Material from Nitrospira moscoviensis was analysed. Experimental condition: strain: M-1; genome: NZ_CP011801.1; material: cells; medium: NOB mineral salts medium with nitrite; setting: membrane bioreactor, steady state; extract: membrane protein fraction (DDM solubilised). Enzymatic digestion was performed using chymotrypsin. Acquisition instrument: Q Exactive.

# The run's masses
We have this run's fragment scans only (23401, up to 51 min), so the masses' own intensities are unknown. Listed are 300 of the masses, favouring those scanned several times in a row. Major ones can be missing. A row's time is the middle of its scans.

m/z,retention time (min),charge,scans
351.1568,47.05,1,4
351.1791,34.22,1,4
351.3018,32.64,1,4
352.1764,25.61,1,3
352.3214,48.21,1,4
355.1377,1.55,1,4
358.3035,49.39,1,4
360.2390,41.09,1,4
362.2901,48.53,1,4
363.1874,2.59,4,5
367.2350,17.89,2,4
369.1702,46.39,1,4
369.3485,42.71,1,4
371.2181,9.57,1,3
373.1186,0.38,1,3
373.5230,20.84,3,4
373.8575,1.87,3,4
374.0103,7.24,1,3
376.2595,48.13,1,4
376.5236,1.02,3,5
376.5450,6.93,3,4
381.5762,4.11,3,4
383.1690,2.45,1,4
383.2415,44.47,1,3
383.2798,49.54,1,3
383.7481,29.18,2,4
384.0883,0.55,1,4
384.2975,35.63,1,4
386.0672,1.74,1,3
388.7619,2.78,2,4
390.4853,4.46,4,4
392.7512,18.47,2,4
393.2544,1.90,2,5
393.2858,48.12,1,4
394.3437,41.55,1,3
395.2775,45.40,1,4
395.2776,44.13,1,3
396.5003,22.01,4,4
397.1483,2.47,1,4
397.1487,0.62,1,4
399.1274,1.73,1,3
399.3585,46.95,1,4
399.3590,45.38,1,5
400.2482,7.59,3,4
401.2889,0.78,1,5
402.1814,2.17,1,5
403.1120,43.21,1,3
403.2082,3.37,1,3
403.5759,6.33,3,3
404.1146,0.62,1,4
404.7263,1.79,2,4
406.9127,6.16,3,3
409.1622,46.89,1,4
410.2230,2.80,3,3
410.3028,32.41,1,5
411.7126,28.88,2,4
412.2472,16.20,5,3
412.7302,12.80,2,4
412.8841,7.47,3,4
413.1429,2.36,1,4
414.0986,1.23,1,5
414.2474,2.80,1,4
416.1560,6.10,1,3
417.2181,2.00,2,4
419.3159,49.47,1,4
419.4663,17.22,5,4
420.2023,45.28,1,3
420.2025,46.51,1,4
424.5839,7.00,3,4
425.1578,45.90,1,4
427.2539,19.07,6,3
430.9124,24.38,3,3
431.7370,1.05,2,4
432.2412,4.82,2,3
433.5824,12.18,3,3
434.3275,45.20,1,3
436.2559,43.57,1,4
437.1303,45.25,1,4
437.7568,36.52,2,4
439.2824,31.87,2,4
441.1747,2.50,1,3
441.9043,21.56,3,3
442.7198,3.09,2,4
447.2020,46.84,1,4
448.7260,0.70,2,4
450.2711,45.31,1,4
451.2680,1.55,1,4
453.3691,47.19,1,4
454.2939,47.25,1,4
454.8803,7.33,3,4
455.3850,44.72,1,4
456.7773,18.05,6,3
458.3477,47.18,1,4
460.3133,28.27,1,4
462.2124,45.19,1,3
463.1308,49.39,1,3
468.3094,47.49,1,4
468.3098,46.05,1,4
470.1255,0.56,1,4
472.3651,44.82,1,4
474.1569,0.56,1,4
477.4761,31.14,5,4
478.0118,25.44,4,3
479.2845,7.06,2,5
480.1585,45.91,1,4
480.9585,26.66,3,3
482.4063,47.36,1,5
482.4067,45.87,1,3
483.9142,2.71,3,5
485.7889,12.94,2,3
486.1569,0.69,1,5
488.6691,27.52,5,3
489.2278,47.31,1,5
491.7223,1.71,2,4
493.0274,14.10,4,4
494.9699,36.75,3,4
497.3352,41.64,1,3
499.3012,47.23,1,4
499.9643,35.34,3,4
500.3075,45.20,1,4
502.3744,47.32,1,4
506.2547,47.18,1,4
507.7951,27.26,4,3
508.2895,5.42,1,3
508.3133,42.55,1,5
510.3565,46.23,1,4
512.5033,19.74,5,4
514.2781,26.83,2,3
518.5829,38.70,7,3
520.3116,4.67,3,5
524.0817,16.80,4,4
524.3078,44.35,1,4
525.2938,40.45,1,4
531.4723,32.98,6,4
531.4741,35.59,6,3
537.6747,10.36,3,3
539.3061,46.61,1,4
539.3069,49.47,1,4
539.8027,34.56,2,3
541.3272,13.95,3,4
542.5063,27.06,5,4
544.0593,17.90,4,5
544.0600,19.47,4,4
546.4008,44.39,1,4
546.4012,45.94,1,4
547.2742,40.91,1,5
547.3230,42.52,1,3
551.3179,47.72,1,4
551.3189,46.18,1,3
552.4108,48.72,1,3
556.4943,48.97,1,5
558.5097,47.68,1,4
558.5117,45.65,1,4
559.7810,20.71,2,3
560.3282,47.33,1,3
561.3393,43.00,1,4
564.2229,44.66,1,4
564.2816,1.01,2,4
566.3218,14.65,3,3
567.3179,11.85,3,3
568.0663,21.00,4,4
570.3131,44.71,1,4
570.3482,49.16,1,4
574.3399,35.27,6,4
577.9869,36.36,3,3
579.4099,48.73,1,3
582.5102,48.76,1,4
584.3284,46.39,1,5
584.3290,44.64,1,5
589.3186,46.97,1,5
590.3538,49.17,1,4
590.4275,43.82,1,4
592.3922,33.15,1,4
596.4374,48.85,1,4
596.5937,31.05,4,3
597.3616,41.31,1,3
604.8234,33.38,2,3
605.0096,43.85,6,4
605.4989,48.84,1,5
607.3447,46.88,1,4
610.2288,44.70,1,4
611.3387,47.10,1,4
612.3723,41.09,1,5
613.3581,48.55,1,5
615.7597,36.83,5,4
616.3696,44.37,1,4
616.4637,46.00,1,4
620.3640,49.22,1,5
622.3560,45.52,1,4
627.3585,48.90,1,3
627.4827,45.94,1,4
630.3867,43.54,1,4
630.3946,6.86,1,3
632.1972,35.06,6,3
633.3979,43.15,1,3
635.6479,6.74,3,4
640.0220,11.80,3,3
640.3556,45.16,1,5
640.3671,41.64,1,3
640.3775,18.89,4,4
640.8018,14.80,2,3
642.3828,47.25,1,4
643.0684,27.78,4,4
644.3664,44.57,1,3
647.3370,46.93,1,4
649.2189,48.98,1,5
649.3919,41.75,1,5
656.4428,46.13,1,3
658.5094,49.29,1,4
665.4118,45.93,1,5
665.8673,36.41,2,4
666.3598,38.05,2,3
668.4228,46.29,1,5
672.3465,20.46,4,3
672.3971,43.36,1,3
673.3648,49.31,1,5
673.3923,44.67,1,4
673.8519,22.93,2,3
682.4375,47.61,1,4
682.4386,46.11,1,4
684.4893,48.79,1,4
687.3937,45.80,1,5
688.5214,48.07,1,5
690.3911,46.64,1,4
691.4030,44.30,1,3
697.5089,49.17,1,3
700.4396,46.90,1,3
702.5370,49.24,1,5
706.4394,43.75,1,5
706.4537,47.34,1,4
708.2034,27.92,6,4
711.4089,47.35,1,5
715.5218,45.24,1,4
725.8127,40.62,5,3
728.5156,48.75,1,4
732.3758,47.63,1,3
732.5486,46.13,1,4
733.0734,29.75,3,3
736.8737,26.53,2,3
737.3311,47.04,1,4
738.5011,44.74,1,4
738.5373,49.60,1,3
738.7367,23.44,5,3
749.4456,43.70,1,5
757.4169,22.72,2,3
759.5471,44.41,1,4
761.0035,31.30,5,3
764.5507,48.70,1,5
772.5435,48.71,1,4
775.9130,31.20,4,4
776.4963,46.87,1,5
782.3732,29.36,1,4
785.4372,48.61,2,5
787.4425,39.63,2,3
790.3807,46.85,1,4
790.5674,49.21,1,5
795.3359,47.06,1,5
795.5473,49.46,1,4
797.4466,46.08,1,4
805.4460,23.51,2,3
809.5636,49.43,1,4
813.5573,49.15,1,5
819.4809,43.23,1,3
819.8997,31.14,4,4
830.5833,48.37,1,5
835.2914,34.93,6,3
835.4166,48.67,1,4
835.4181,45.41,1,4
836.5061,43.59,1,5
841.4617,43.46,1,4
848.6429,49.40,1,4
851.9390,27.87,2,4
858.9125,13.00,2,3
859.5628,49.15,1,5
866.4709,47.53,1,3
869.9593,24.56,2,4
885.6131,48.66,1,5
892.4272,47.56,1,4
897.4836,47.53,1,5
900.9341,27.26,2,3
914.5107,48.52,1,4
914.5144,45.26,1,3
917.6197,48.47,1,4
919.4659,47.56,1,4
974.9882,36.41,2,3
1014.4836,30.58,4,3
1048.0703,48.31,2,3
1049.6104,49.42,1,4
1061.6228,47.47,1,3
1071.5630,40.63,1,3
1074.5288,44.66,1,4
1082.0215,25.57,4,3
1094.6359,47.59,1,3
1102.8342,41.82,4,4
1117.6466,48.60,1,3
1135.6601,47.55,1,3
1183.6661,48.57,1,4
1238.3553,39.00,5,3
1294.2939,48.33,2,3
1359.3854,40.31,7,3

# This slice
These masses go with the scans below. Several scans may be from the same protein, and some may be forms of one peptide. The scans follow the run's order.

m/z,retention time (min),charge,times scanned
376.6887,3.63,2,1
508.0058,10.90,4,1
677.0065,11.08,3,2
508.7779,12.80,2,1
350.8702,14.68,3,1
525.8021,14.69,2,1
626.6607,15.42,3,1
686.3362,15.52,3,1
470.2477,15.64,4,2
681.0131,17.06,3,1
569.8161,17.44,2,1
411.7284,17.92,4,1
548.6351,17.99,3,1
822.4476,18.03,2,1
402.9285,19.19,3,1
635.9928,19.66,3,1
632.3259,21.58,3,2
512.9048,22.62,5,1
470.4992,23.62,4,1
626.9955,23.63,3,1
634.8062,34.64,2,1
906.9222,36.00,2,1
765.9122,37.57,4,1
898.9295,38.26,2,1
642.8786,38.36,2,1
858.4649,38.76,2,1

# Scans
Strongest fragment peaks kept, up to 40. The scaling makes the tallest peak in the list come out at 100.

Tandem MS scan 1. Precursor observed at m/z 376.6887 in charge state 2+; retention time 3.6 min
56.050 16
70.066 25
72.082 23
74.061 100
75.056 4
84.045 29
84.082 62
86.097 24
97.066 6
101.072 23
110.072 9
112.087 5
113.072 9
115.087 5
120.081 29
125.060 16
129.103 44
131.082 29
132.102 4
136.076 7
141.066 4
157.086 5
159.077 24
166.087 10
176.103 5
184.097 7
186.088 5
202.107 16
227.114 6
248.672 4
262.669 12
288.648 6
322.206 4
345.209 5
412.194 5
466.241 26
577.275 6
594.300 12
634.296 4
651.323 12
Potential peptides:
* TGQSRGF, 99%
Source protein: Putative RNA-binding protein RbpA (rbpA, A0A0K2GGK5)
Peak identities:
74.061: a1
84.045: immonium Q-NH3
120.081: immonium F
131.082: a2
466.241: y4
159.077: b2
101.072: immonium Q
651.323: y6
594.300: y5
166.087: y1
288.648: y5-H2O++
577.275: y5-NH3
112.087: immonium R-NH3
186.088: int(GQ)
141.066: b2-H2O
634.296: y6-NH3

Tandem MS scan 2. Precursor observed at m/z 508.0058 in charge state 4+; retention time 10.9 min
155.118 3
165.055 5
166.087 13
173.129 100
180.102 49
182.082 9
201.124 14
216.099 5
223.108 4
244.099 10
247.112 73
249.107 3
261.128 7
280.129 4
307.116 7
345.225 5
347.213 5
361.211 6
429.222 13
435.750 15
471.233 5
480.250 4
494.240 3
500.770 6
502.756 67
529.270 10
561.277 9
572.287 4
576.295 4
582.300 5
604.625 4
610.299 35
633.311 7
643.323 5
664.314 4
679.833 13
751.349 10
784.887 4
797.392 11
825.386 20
Potential peptides:
* TVNEARPQEPRSGGGGRGGF, 99%
Source protein: Putative RNA-binding protein RbpA (rbpA, A0A0K2GGK5)
Peak identities:
173.129: a2
502.756: y11++
610.299: y18+++
201.124: b2
679.833: y14++
166.087: y1
797.392: b16++
751.349: y9
529.270: y16+++
643.323: y19+++
471.233: int(NEAR)
280.129: y3
664.314: y8
784.887: y16-NH3++
223.108: y2
572.287: y17+++
494.240: y11-NH3++

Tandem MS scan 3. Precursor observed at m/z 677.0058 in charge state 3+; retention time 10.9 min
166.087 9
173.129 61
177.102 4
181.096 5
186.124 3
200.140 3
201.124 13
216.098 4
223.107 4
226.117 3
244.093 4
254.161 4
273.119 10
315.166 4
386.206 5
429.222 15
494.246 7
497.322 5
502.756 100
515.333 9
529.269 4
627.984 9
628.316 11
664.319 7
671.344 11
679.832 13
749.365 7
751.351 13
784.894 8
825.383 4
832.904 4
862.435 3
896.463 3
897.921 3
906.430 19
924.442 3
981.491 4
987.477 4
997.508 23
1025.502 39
Same neutral mass as scan 2, at another charge and at about the same time. Recurring here: that scan's b2, y1, y2, y8, y9, y11++ and y14++.
Potential peptides:
* TVNEARPQEPRSGGGGRGGF, 90%
Source protein: Putative RNA-binding protein RbpA (rbpA, A0A0K2GGK5)
Peak identities:
502.756: y11++
173.129: a2
1025.502: b9
997.508: a9
906.430: y18-NH3++
201.124: b2
679.832: y14++
751.351: y9
671.344: b6
166.087: y1
784.894: y16-NH3++
749.365: y15-NH3++
664.319: y8
494.246: y11-NH3++
987.477: y11-NH3
223.107: y2
254.161: int(RP)
216.098: int(NE-CO)
244.093: int(NE)
315.166: b3
226.117: int(PQ)
896.463: b8

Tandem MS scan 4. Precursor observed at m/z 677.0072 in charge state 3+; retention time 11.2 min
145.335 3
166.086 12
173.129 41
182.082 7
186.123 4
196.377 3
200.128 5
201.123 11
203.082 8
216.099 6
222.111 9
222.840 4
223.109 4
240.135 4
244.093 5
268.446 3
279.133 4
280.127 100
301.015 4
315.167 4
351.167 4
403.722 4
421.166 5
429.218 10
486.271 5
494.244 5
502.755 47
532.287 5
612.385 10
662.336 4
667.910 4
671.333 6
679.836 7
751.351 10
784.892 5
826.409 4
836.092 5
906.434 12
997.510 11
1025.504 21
The same precursor as scan 3 and at about the same time. The peaks in common include that scan's b2, b3, b9, y1, y2, y9, y11++ and y14++.
Potential peptides:
* TVNEARPQEPRSGGGGRGGF, 90%
Source protein: Putative RNA-binding protein RbpA (rbpA, A0A0K2GGK5)
Peak identities:
280.127: y3
502.755: y11++
173.129: a2
1025.504: b9
906.434: y18-NH3++
166.086: y1
997.510: a9
201.123: b2
751.351: y9
679.836: y14++
216.099: int(NE-CO)
671.333: precursor-NH3+++
494.244: y11-NH3++
784.892: y16-NH3++
244.093: int(NE)
223.109: y2
315.167: b3

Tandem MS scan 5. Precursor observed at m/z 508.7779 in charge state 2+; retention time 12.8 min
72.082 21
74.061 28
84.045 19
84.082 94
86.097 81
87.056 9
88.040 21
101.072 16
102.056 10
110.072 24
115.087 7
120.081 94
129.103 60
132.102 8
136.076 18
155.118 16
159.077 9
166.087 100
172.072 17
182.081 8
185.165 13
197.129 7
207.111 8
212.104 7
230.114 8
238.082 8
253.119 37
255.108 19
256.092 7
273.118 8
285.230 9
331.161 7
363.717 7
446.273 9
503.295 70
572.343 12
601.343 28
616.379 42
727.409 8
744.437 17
Potential peptides:
* NGTQLGGRTL, 99%
Source protein: Putative RNA-binding protein RbpA (rbpA, A0A0K2GGK5)
Peak identities:
86.097: immonium L/I
503.295: y5
616.379: y6
74.061: immonium T
255.108: b3-H2O
84.045: immonium Q-NH3
172.072: b2
744.437: y7
101.072: immonium Q
87.056: a1
446.273: y4
132.102: y1
273.118: b3
727.409: y7-NH3
363.717: y7-H2O++
256.092: b3-NH3

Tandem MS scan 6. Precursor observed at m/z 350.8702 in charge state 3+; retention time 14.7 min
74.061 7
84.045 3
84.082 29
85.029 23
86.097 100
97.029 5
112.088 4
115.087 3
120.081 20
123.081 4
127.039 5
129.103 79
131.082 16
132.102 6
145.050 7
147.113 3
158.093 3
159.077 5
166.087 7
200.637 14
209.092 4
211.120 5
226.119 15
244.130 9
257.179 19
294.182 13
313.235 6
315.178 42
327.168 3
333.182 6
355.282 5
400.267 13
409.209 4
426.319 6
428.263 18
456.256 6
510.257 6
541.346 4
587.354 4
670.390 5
Potential peptides:
* SARIITDKF, 99%
Source protein: Putative RNA-binding protein RbpA (rbpA, A0A0K2GGK5)
Peak identities:
86.097: immonium L/I
315.178: b3
84.082: immonium K-NH3
120.081: immonium F
428.263: b4
131.082: a2
400.267: a4
294.182: y2
244.130: int(DK)
166.087: y1
74.061: immonium T
510.257: y4
159.077: b2
112.088: immonium R-NH3
409.209: y3
541.346: b5
158.093: b3++

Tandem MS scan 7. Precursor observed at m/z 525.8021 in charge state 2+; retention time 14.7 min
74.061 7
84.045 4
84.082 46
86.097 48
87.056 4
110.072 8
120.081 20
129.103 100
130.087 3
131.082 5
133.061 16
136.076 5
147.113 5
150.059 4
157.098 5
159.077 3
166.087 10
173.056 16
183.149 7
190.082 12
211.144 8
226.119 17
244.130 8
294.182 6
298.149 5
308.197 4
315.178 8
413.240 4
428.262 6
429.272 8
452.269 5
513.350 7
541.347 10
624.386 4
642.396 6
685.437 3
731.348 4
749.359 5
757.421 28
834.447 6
Same neutral mass as scan 6, at another charge and at about the same time. Recurring here: that scan's b2, b3, b4, b5, y1 and y2.
Potential peptides:
* SARIITDKF, 99%
Source protein: Putative RNA-binding protein RbpA (rbpA, A0A0K2GGK5)
Peak identities:
86.097: immonium L/I
84.082: immonium K-NH3
757.421: b7
120.081: immonium F
541.347: b5
166.087: y1
315.178: b3
513.350: a5
74.061: immonium T
428.262: b4
294.182: y2
642.396: b6
131.082: a2
298.149: b3-NH3
624.386: b6-H2O
159.077: b2

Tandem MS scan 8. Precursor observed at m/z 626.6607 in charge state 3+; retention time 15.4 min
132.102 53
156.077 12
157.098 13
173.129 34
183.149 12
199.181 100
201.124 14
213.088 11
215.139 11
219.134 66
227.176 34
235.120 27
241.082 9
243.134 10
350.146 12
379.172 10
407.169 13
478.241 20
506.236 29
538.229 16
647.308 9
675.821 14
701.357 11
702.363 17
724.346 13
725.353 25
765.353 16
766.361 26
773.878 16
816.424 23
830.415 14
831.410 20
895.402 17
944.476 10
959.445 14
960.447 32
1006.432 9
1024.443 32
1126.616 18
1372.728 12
Potential peptides:
* VGPDHPHQAQRPEPISL, 90%
Source protein: Large ribosomal subunit protein uL13 (rplM, A0A0K2GC42)
Peak identities:
219.134: y2
132.102: y1
506.236: b5
725.353: b13++
478.241: a5
773.878: b14++
201.124: y2-H2O
830.415: b15++
157.098: b2
407.169: int(GPDH)
350.146: int(PDH)
1372.728: y12

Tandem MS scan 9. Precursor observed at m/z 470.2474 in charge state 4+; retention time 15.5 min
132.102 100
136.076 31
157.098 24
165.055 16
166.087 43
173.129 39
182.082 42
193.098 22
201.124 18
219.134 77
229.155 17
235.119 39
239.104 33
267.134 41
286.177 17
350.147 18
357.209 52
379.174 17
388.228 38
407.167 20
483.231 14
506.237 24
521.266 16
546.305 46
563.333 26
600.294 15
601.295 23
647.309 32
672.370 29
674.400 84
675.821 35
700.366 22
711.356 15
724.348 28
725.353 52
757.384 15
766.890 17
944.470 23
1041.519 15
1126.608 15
Same neutral mass as scan 8, at another charge and at about the same time. The peaks in common include scan 8's b2, b5, b13++, y1 and y2.
Potential peptides:
* VGPDHPHQAQRPEPISL, 90%
Source protein: Large ribosomal subunit protein uL13 (rplM, A0A0K2GC42)
Peak identities:
132.102: y1
219.134: y2
725.353: b13++
157.098: b2
506.237: b5
407.167: int(GPDH)
201.124: y2-H2O
350.147: int(PDH)

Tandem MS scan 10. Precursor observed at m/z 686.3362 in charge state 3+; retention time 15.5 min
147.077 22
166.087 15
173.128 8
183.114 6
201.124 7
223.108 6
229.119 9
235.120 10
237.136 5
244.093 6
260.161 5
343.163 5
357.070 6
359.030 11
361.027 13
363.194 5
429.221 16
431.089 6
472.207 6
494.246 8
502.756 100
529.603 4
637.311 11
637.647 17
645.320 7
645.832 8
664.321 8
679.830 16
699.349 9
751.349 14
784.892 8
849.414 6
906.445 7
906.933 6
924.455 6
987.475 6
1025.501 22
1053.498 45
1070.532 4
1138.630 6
Compared with scan 4, the neutral mass is about 27.99 Da heavier. Shared peaks include scan 4's y1, y2, y9, y11++ and y14++. Shifted by that mass: that scan's b3 to 343.163, b9 to 1053.498.
Potential peptides:
* [Formyl]-TVNEARPQEPRSGGGGRGGF, 85%
* none of these, 15%
Source protein: Putative RNA-binding protein RbpA (rbpA, A0A0K2GGK5)
Peak identities:
502.756: y11++
1053.498: b9
1025.501: a9
679.830: y14++
166.087: y1
751.349: y9
699.349: b6
229.119: b2
494.246: y11-NH3++
664.321: y8
784.892: y16-NH3++
201.124: a2
645.320: b11-NH3++
906.445: b8-H2O
924.455: b8
987.475: y11-NH3
849.414: y17-NH3++
244.093: int(NE)
472.207: b4
223.108: y2
343.163: b3

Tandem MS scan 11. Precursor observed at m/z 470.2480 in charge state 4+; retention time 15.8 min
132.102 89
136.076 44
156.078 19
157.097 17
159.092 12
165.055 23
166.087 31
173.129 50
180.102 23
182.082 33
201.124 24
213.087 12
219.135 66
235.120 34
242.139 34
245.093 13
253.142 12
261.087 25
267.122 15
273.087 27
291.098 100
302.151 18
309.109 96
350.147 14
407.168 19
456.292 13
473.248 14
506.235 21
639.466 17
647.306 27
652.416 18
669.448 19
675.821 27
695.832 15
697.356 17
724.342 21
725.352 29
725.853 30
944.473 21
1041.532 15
Same precursor as scan 9 and at about the same time. Recurring here: that scan's b2, b5, b13++, y1 and y2.
Potential peptides:
* VGPDHPHQAQRPEPISL, 90%
Source protein: Large ribosomal subunit protein uL13 (rplM, A0A0K2GC42)
Peak identities:
132.102: y1
219.135: y2
725.853: b13++ isotope
725.352: b13++
201.124: y2-H2O
506.235: b5
407.168: int(GPDH)
302.151: b6++
157.097: b2
350.147: int(PDH)

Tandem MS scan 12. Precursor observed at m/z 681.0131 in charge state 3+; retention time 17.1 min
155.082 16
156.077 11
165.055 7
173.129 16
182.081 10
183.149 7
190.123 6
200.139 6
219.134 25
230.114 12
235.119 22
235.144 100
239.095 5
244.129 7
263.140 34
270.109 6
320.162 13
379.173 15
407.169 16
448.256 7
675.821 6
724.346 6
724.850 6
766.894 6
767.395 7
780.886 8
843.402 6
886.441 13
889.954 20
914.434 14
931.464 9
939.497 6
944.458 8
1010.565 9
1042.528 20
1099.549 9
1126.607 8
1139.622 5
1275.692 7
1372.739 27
Against scan 8, the neutral mass is about 163.06 Da heavier. Shared peaks include scan 8's y2 and y12. Moved by the same mass: scan 8's b2 to 320.162 (b3 here).
Potential peptides:
* YVGPDHPHQAQRPEPISL, 90%
Source protein: Large ribosomal subunit protein uL13 (rplM, A0A0K2GC42)
Peak identities:
235.144: a2
263.140: b2
1372.739: y12
219.134: y2
235.119: int(HP)
889.954: y16++
407.169: int(GPDH)
155.082: int(GP)
320.162: b3
1010.565: y9
1275.692: y11
270.109: int(GPD)
939.497: y17++

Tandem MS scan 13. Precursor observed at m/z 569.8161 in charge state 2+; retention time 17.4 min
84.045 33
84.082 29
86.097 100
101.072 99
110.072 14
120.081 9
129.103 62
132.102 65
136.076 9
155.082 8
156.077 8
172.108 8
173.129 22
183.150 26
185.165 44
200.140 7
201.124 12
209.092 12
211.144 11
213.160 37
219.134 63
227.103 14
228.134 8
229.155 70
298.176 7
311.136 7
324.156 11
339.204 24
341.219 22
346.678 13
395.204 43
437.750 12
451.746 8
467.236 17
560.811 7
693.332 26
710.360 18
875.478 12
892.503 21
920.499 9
Potential peptides:
* QAQRPEPISL, 80%
* none of these, 20%
Source protein: Large ribosomal subunit protein uL13 (rplM, A0A0K2GC42), if the peptide is right
Peak identities:
86.097: immonium L/I
101.072: a1
132.102: y1
219.134: y2
395.204: b7-H2O++
84.045: immonium E-H2O
693.332: b6-NH3
183.150: int(PI-CO)
892.503: a8
710.360: b6
467.236: b4-NH3
227.103: int(PE)
346.678: b6-H2O++
201.124: y2-H2O
209.092: int(PE-H2O)
324.156: int(PEP)
211.144: int(PI)
920.499: b8
451.746: b8-H2O++
172.108: a2
311.136: b3-NH3
560.811: precursor-H2O++
298.176: int(PIS)

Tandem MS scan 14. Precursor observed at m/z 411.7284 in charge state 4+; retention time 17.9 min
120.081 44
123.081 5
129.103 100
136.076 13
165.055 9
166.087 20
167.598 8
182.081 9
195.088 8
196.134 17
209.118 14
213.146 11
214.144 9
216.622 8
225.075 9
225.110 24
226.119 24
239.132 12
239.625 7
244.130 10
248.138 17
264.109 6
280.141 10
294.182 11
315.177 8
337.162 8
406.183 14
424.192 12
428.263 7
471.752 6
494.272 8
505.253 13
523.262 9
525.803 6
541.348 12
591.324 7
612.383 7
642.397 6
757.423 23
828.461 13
Potential peptides:
* AAHGSVASARIITDKF, 90%
Source protein: Putative RNA-binding protein RbpA (rbpA, A0A0K2GGK5)
Peak identities:
120.081: immonium F
226.119: int(GSV-H2O)
166.087: y1
406.183: b5-H2O
505.253: b6-H2O
424.192: b5
294.182: y2
280.141: b3
244.130: int(GSV)
523.262: b6
337.162: b4
315.177: int(SAR)
428.263: int(SARI)
525.803: y9++

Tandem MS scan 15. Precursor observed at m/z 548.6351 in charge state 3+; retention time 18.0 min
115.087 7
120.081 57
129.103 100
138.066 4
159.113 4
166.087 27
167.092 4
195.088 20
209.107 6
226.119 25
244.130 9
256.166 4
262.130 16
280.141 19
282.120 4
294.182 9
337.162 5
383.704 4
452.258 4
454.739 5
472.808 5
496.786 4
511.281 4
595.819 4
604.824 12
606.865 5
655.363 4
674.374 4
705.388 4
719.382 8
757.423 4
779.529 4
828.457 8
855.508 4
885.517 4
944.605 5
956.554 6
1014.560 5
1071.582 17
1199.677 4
The same neutral mass as scan 14, in a different charge state and at about the same time. Shared peaks include that scan's b3, b4, y1 and y2.
Potential peptides:
* AAHGSVASARIITDKF, 90%
Source protein: Putative RNA-binding protein RbpA (rbpA, A0A0K2GGK5)
Peak identities:
120.081: immonium F
166.087: y1
226.119: int(GSV-H2O)
280.141: b3
294.182: y2
244.130: int(GSV)
115.087: a2
454.739: b10++
337.162: b4
511.281: b11++
674.374: y13-NH3++
282.120: int(HGS)

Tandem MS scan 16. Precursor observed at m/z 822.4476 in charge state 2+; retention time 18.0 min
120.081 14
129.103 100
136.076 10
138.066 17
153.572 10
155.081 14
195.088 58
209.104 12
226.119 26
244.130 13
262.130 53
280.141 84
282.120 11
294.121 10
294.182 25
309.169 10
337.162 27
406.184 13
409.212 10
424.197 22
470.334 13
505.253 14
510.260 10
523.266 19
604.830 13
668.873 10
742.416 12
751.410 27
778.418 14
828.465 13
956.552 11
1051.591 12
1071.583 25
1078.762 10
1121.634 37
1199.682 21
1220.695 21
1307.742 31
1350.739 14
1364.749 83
The same neutral mass as scan 15, at another charge and at about the same time. The peaks in common include that scan's b3, b4 and y2.
Potential peptides:
* AAHGSVASARIITDKF, 99%
Source protein: Putative RNA-binding protein RbpA (rbpA, A0A0K2GGK5)
Peak identities:
280.141: b3
1364.749: y13
195.088: int(HG)
262.130: b3-H2O
1121.634: y10
1307.742: y12
337.162: b4
751.410: y14++
294.182: y2
424.197: b5
1220.695: y11
523.266: b6
1350.739: b14
505.253: b6-H2O
778.418: y15-NH3++
120.081: immonium F
406.184: b5-H2O
244.130: int(DK)
209.104: int(AH)
742.416: y14-H2O++
282.120: int(HGS)
309.169: a4
510.260: y4
409.212: y3

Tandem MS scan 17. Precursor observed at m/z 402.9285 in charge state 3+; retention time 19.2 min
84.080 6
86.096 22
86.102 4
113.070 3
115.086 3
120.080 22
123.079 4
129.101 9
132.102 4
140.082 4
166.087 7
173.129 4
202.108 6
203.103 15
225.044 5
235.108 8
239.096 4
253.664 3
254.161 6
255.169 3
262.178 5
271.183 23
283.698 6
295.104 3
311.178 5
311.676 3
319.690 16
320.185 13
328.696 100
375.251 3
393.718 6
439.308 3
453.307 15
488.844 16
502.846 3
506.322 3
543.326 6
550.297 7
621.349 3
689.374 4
Potential peptides:
* VRPRIIIGVPS, 50%
* none of these, 50%
Source protein: Cell shape-determining protein MreB (mreB, A0A0K2G8L5), if the peptide is right
Peak identities:
120.080: b2-NH3++
86.096: immonium L/I
203.103: y2
453.307: b8++
502.846: b9++
255.169: b4++

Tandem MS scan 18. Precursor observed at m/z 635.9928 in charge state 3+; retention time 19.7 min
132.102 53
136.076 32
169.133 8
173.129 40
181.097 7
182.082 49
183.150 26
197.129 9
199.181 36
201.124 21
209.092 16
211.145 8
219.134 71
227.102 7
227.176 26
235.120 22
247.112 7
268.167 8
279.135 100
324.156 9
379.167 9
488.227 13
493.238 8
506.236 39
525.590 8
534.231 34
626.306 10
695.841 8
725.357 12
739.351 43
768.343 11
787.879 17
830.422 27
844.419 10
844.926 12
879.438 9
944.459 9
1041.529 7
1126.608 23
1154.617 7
Potential peptides:
* [Formyl]-VGPDHPHQAQRPEPISL, 35%
* none of these, 65%
Source protein: Large ribosomal subunit protein uL13 (rplM, A0A0K2GC42), if the peptide is right
Peak identities:
219.134: y2
132.102: y1
739.351: b13++
506.236: a5
534.231: b5
201.124: y2-H2O
787.879: b14++
844.926: b15++ isotope
768.343: b7
626.306: b11++
844.419: b15++
324.156: int(PEP)

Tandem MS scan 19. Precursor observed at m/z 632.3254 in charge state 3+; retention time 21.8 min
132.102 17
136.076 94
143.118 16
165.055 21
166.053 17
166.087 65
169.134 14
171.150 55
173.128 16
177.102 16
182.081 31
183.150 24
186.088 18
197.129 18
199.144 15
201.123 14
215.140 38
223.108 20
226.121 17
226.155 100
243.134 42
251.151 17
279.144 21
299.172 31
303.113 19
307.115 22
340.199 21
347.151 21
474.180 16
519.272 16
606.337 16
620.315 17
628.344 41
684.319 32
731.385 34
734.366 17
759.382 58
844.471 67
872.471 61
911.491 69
Potential peptides:
* TRAIEGMLPKNPLGNHM[Oxidation], 90%
Source protein: Large ribosomal subunit protein uL13 (rplM, A0A0K2GC42)
Peak identities:
844.471: a8
872.471: b8
759.382: b7
628.344: b6
731.385: a7
684.319: y6
340.199: int(PKN)
303.113: y2
620.315: y6-CH4SO
166.053: y1
734.366: y7-CH4SO
519.272: int(PLGNH)
606.337: b11++
474.180: y4

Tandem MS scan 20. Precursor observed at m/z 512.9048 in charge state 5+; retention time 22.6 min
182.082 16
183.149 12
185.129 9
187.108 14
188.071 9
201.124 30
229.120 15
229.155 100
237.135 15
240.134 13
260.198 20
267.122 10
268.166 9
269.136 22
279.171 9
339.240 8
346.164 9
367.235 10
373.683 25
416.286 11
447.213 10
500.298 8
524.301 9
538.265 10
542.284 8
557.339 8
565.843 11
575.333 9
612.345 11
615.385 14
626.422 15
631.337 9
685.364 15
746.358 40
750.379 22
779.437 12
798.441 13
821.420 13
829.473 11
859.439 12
Potential peptides:
* VHGKGIVLNEPSVVAVEKKSEKVL selected as M+1, 60%
* none of these, 40%
Source protein: Cell shape-determining protein MreB (mreB, A0A0K2G8L5), if the peptide is right
Peak identities:
237.135: b2
565.843: y10++
279.171: y5-H2O++
524.301: b10++

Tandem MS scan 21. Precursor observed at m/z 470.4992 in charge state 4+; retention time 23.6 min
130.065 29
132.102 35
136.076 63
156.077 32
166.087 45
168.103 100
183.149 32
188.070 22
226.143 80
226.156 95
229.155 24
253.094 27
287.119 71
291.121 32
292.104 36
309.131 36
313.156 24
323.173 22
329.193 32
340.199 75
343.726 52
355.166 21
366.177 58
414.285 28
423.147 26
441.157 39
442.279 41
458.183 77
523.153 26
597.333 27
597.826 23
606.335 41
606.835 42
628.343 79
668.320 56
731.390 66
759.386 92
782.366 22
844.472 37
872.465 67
Compared with scan 19, the neutral mass is about 15.99 Da lighter. Recurring here: that scan's b6, b7, b8 and b11++. Moved by the same mass: that scan's y2 to 287.119, y4 to 458.183, y6 to 668.320.
Potential peptides:
* TRAIEGMLPKNPLGNHM, 99%
Source protein: Large ribosomal subunit protein uL13 (rplM, A0A0K2GC42)
Peak identities:
759.386: b7
628.343: b6
458.183: y4
340.199: int(PKN)
287.119: y2
872.465: b8
731.390: a7
668.320: y6
606.835: b11++ isotope
442.279: b4
606.335: b11++
441.157: y4-NH3
844.472: a8
309.131: int(GNH)
329.193: b3
414.285: a4
597.333: b11-H2O++
597.826: b11-NH3++
782.366: y7

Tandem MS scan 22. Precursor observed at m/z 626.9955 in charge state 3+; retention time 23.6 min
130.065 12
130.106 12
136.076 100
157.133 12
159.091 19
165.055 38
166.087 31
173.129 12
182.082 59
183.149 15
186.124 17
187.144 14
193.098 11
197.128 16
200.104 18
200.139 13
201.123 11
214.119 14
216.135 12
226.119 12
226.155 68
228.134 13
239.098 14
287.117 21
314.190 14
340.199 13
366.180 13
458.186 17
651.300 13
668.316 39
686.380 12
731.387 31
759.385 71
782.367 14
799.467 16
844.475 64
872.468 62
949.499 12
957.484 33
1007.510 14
The same neutral mass as scan 21, at another charge and at about the same time. Recurring here: that scan's b7, b8, y2, y4, y6 and y7.
Potential peptides:
* TRAIEGMLPKNPLGNHM, 90%
Source protein: Large ribosomal subunit protein uL13 (rplM, A0A0K2GC42)
Peak identities:
759.385: b7
844.475: a8
872.468: b8
668.316: y6
731.387: b14-NH3++
287.117: y2
458.186: y4
1007.510: y9
782.367: y7
651.300: y6-NH3
340.199: int(PKN)

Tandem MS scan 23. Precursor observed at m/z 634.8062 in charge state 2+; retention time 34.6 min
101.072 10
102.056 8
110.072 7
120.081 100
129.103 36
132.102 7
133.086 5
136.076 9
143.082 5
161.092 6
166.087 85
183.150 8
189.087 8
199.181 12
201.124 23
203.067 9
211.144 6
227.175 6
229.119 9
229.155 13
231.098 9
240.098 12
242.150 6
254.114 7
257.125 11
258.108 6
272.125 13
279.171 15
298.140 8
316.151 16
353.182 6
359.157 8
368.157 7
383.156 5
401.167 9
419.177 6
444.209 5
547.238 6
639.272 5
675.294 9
Potential peptides:
* STTEQQLSDLF, 99%
Source protein: Putative RNA-binding protein RbpA (rbpA, A0A0K2GGK5)
Peak identities:
120.081: immonium F
166.087: y1
201.124: int(LS)
316.151: int(LSD)
279.171: y2
272.125: b3-H2O
240.098: int(EQ-H2O)
257.125: int(QQ)
101.072: immonium Q
203.067: int(SD)
675.294: b6
231.098: int(TE)
229.119: int(DL)
401.167: b4-H2O
359.157: int(TEQ)
189.087: b2
102.056: immonium E
298.140: int(LSD-H2O)
258.108: int(EQ)
161.092: a2
419.177: b4
547.238: b5
242.150: int(QL)
444.209: int(QLSD)

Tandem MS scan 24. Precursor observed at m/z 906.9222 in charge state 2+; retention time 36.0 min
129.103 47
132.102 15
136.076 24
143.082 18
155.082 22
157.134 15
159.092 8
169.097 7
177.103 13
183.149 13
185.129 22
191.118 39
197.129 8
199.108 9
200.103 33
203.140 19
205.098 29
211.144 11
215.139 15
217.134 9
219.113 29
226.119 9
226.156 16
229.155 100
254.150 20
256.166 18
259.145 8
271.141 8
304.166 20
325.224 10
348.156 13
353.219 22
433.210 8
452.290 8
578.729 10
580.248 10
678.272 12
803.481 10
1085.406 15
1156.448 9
Potential peptides:
* GFVEM[Oxidation]SSDSEAQAAIAAL, 90%
Source protein: Putative RNA-binding protein RbpA (rbpA, A0A0K2GGK5)
Peak identities:
205.098: b2
185.129: y2-H2O
304.166: b3
203.140: y2
256.166: y3-H2O
1085.406: b10
132.102: y1
177.103: a2
580.248: b5
1156.448: b11
433.210: b4

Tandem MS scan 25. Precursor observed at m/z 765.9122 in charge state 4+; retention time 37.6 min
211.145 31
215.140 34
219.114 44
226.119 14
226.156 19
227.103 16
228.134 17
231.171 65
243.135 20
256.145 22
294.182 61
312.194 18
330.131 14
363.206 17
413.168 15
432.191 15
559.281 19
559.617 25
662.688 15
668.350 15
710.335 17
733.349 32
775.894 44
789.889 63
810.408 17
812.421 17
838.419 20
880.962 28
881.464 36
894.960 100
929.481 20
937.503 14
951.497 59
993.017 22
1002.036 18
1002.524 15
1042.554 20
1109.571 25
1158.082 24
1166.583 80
Potential peptides:
* KGMDTRFREETNLPIITVDDPLTSVVL selected as M+1, 90%
Source protein: Cell shape-determining protein MreB (mreB, A0A0K2G8L5)
Peak identities:
894.960: b15++
1166.583: b20++
231.171: y2
789.889: b13++
294.182: int(PLT-H2O)
951.497: b16++
215.140: int(IT)
733.349: b12++
211.145: int(LP)
559.617: b14+++ isotope
1158.082: b20-NH3++
993.017: b17-H2O++
1042.554: b18-H2O++
838.419: b14++
559.281: b14+++
312.194: int(PLT)
1002.036: b17++
810.408: b21+++
228.134: int(NL)
432.191: b4
668.350: b17+++
330.131: int(VDD)

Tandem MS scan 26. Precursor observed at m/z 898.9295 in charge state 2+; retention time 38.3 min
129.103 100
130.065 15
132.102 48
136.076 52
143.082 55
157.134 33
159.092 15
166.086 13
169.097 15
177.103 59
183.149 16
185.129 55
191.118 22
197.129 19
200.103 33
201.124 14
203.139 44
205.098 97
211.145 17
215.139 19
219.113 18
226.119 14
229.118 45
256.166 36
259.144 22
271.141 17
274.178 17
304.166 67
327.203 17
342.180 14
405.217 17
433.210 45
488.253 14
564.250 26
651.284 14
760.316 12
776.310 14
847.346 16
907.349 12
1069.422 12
Compared with scan 24, this peptide measures about 15.99 Da lighter. Shared peaks include scan 24's b2, b3, b4, y1 and y2. Shifted by that mass: that scan's b5 to 564.250, b10 to 1069.422.
Potential peptides:
* GFVEMSSDSEAQAAIAAL, 90%
Source protein: Putative RNA-binding protein RbpA (rbpA, A0A0K2GGK5)
Peak identities:
205.098: b2
304.166: b3
177.103: a2
185.129: y2-H2O
132.102: y1
433.210: b4
203.139: y2
256.166: y3-H2O
564.250: b5
327.203: int(AAIA)
274.178: y3
271.141: int(AQA)
405.217: a4
651.284: b6
342.180: int(AQAA)
1069.422: b10

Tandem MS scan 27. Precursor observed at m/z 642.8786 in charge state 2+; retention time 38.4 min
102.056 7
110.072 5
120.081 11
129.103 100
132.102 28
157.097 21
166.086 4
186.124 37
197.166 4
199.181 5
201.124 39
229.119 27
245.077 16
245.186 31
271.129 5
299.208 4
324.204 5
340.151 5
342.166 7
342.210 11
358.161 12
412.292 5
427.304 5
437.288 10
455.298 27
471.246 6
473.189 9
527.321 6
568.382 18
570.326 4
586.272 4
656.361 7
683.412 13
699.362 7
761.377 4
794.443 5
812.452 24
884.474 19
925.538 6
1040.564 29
Potential peptides:
* GVGKILDELDLL, 99%
Source protein: Cell shape-determining protein MreB (mreB, A0A0K2G8L5)
Peak identities:
129.103: a2
201.124: int(LD-CO)
186.124: a3
245.186: y2
1040.564: b10
132.102: y1
229.119: int(LD)
455.298: b5
812.452: b8
157.097: b2
568.382: b6
245.077: int(DE)
683.412: b7
358.161: int(LDE)
342.210: b4
437.288: b5-H2O
473.189: int(DELD)
102.056: immonium E
699.362: y6-H2O
925.538: b9
471.246: int(ILDE)
340.151: int(LDE-H2O)
324.204: b4-H2O
412.292: int(GKIL)
794.443: b8-H2O
427.304: a5
299.208: int(GKI)

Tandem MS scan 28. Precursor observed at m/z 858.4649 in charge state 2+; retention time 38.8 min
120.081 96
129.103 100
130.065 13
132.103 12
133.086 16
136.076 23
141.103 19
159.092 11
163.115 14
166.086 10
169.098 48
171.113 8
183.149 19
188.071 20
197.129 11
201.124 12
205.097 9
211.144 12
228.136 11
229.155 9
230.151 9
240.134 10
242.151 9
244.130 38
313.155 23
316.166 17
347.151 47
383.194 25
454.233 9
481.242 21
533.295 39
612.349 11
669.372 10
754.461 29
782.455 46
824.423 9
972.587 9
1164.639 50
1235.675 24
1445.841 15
Potential peptides:
* RDGVAIGLPLGDAPAFF, 90%
Source protein: Putative Nitrite oxidoreductase, membrane subunit (NITMOv2_3617, A0A0K2GGP7)
Peak identities:
120.081: immonium F
1164.639: b12
782.455: b8
754.461: a8
383.194: int(PLGD)
1235.675: b13
313.155: y2
481.242: y4
316.166: int(PAF)
228.136: int(GVA)
612.349: b6
166.086: y1
240.134: int(APA)
669.372: b7
242.151: int(AIG)
454.233: int(PLGDA)

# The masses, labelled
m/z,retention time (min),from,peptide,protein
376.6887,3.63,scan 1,TGQSRGF,rbpA
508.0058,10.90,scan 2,TVNEARPQEPRSGGGGRGGF,rbpA
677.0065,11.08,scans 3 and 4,TVNEARPQEPRSGGGGRGGF,rbpA
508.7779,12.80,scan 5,NGTQLGGRTL,rbpA
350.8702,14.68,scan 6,SARIITDKF,rbpA
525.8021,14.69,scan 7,SARIITDKF,rbpA
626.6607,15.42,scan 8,VGPDHPHQAQRPEPISL,rplM
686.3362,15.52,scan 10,[Formyl]-TVNEARPQEPRSGGGGRGGF,rbpA
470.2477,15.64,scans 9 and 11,VGPDHPHQAQRPEPISL,rplM
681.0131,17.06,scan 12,YVGPDHPHQAQRPEPISL,rplM
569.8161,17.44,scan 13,QAQRPEPISL (uncertain),"rplM, if the peptide is right"
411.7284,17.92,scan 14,AAHGSVASARIITDKF,rbpA
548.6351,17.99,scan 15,AAHGSVASARIITDKF,rbpA
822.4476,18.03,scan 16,AAHGSVASARIITDKF,rbpA
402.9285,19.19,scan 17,VRPRIIIGVPS (uncertain),"mreB, if the peptide is right"
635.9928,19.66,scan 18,[Formyl]-VGPDHPHQAQRPEPISL (only a guess),"rplM, if the peptide is right"
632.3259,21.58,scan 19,TRAIEGMLPKNPLGNHM[Oxidation],rplM
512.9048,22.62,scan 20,VHGKGIVLNEPSVVAVEKKSEKVL selected as M+1 (uncertain),"mreB, if the peptide is right"
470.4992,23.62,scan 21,TRAIEGMLPKNPLGNHM,rplM
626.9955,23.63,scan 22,TRAIEGMLPKNPLGNHM,rplM
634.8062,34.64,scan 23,STTEQQLSDLF,rbpA
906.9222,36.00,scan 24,GFVEM[Oxidation]SSDSEAQAAIAAL,rbpA
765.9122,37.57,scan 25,KGMDTRFREETNLPIITVDDPLTSVVL selected as M+1,mreB
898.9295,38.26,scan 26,GFVEMSSDSEAQAAIAAL,rbpA
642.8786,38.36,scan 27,GVGKILDELDLL,mreB
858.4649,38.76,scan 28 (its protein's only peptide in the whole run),RDGVAIGLPLGDAPAFF,"Putative Nitrite oxidoreductase, membrane subunit (A0A0K2GGP7) (rests on one peptide)"

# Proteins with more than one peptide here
- Scans 1, 2, 3, 4, 5, 6, 7, 10, 14, 15, 16, 23, 24 and 26: 7 peptides of Putative RNA-binding protein RbpA (rbpA, A0A0K2GGK5). These scans cover residues 13-94 of its 99 residues.
- Scans 8, 9, 11, 12, 19, 21 and 22: 3 peptides of Large ribosomal subunit protein uL13 (rplM, A0A0K2GC42). These scans cover residues 102-118 and 125-142 of its 142 residues. Scans 13 and 18 may belong here too.
- Scans 25 and 27: 2 peptides of Cell shape-determining protein MreB (mreB, A0A0K2G8L5). These scans cover residues 298-336 of its 349 residues. Scans 17 and 20 may belong here too.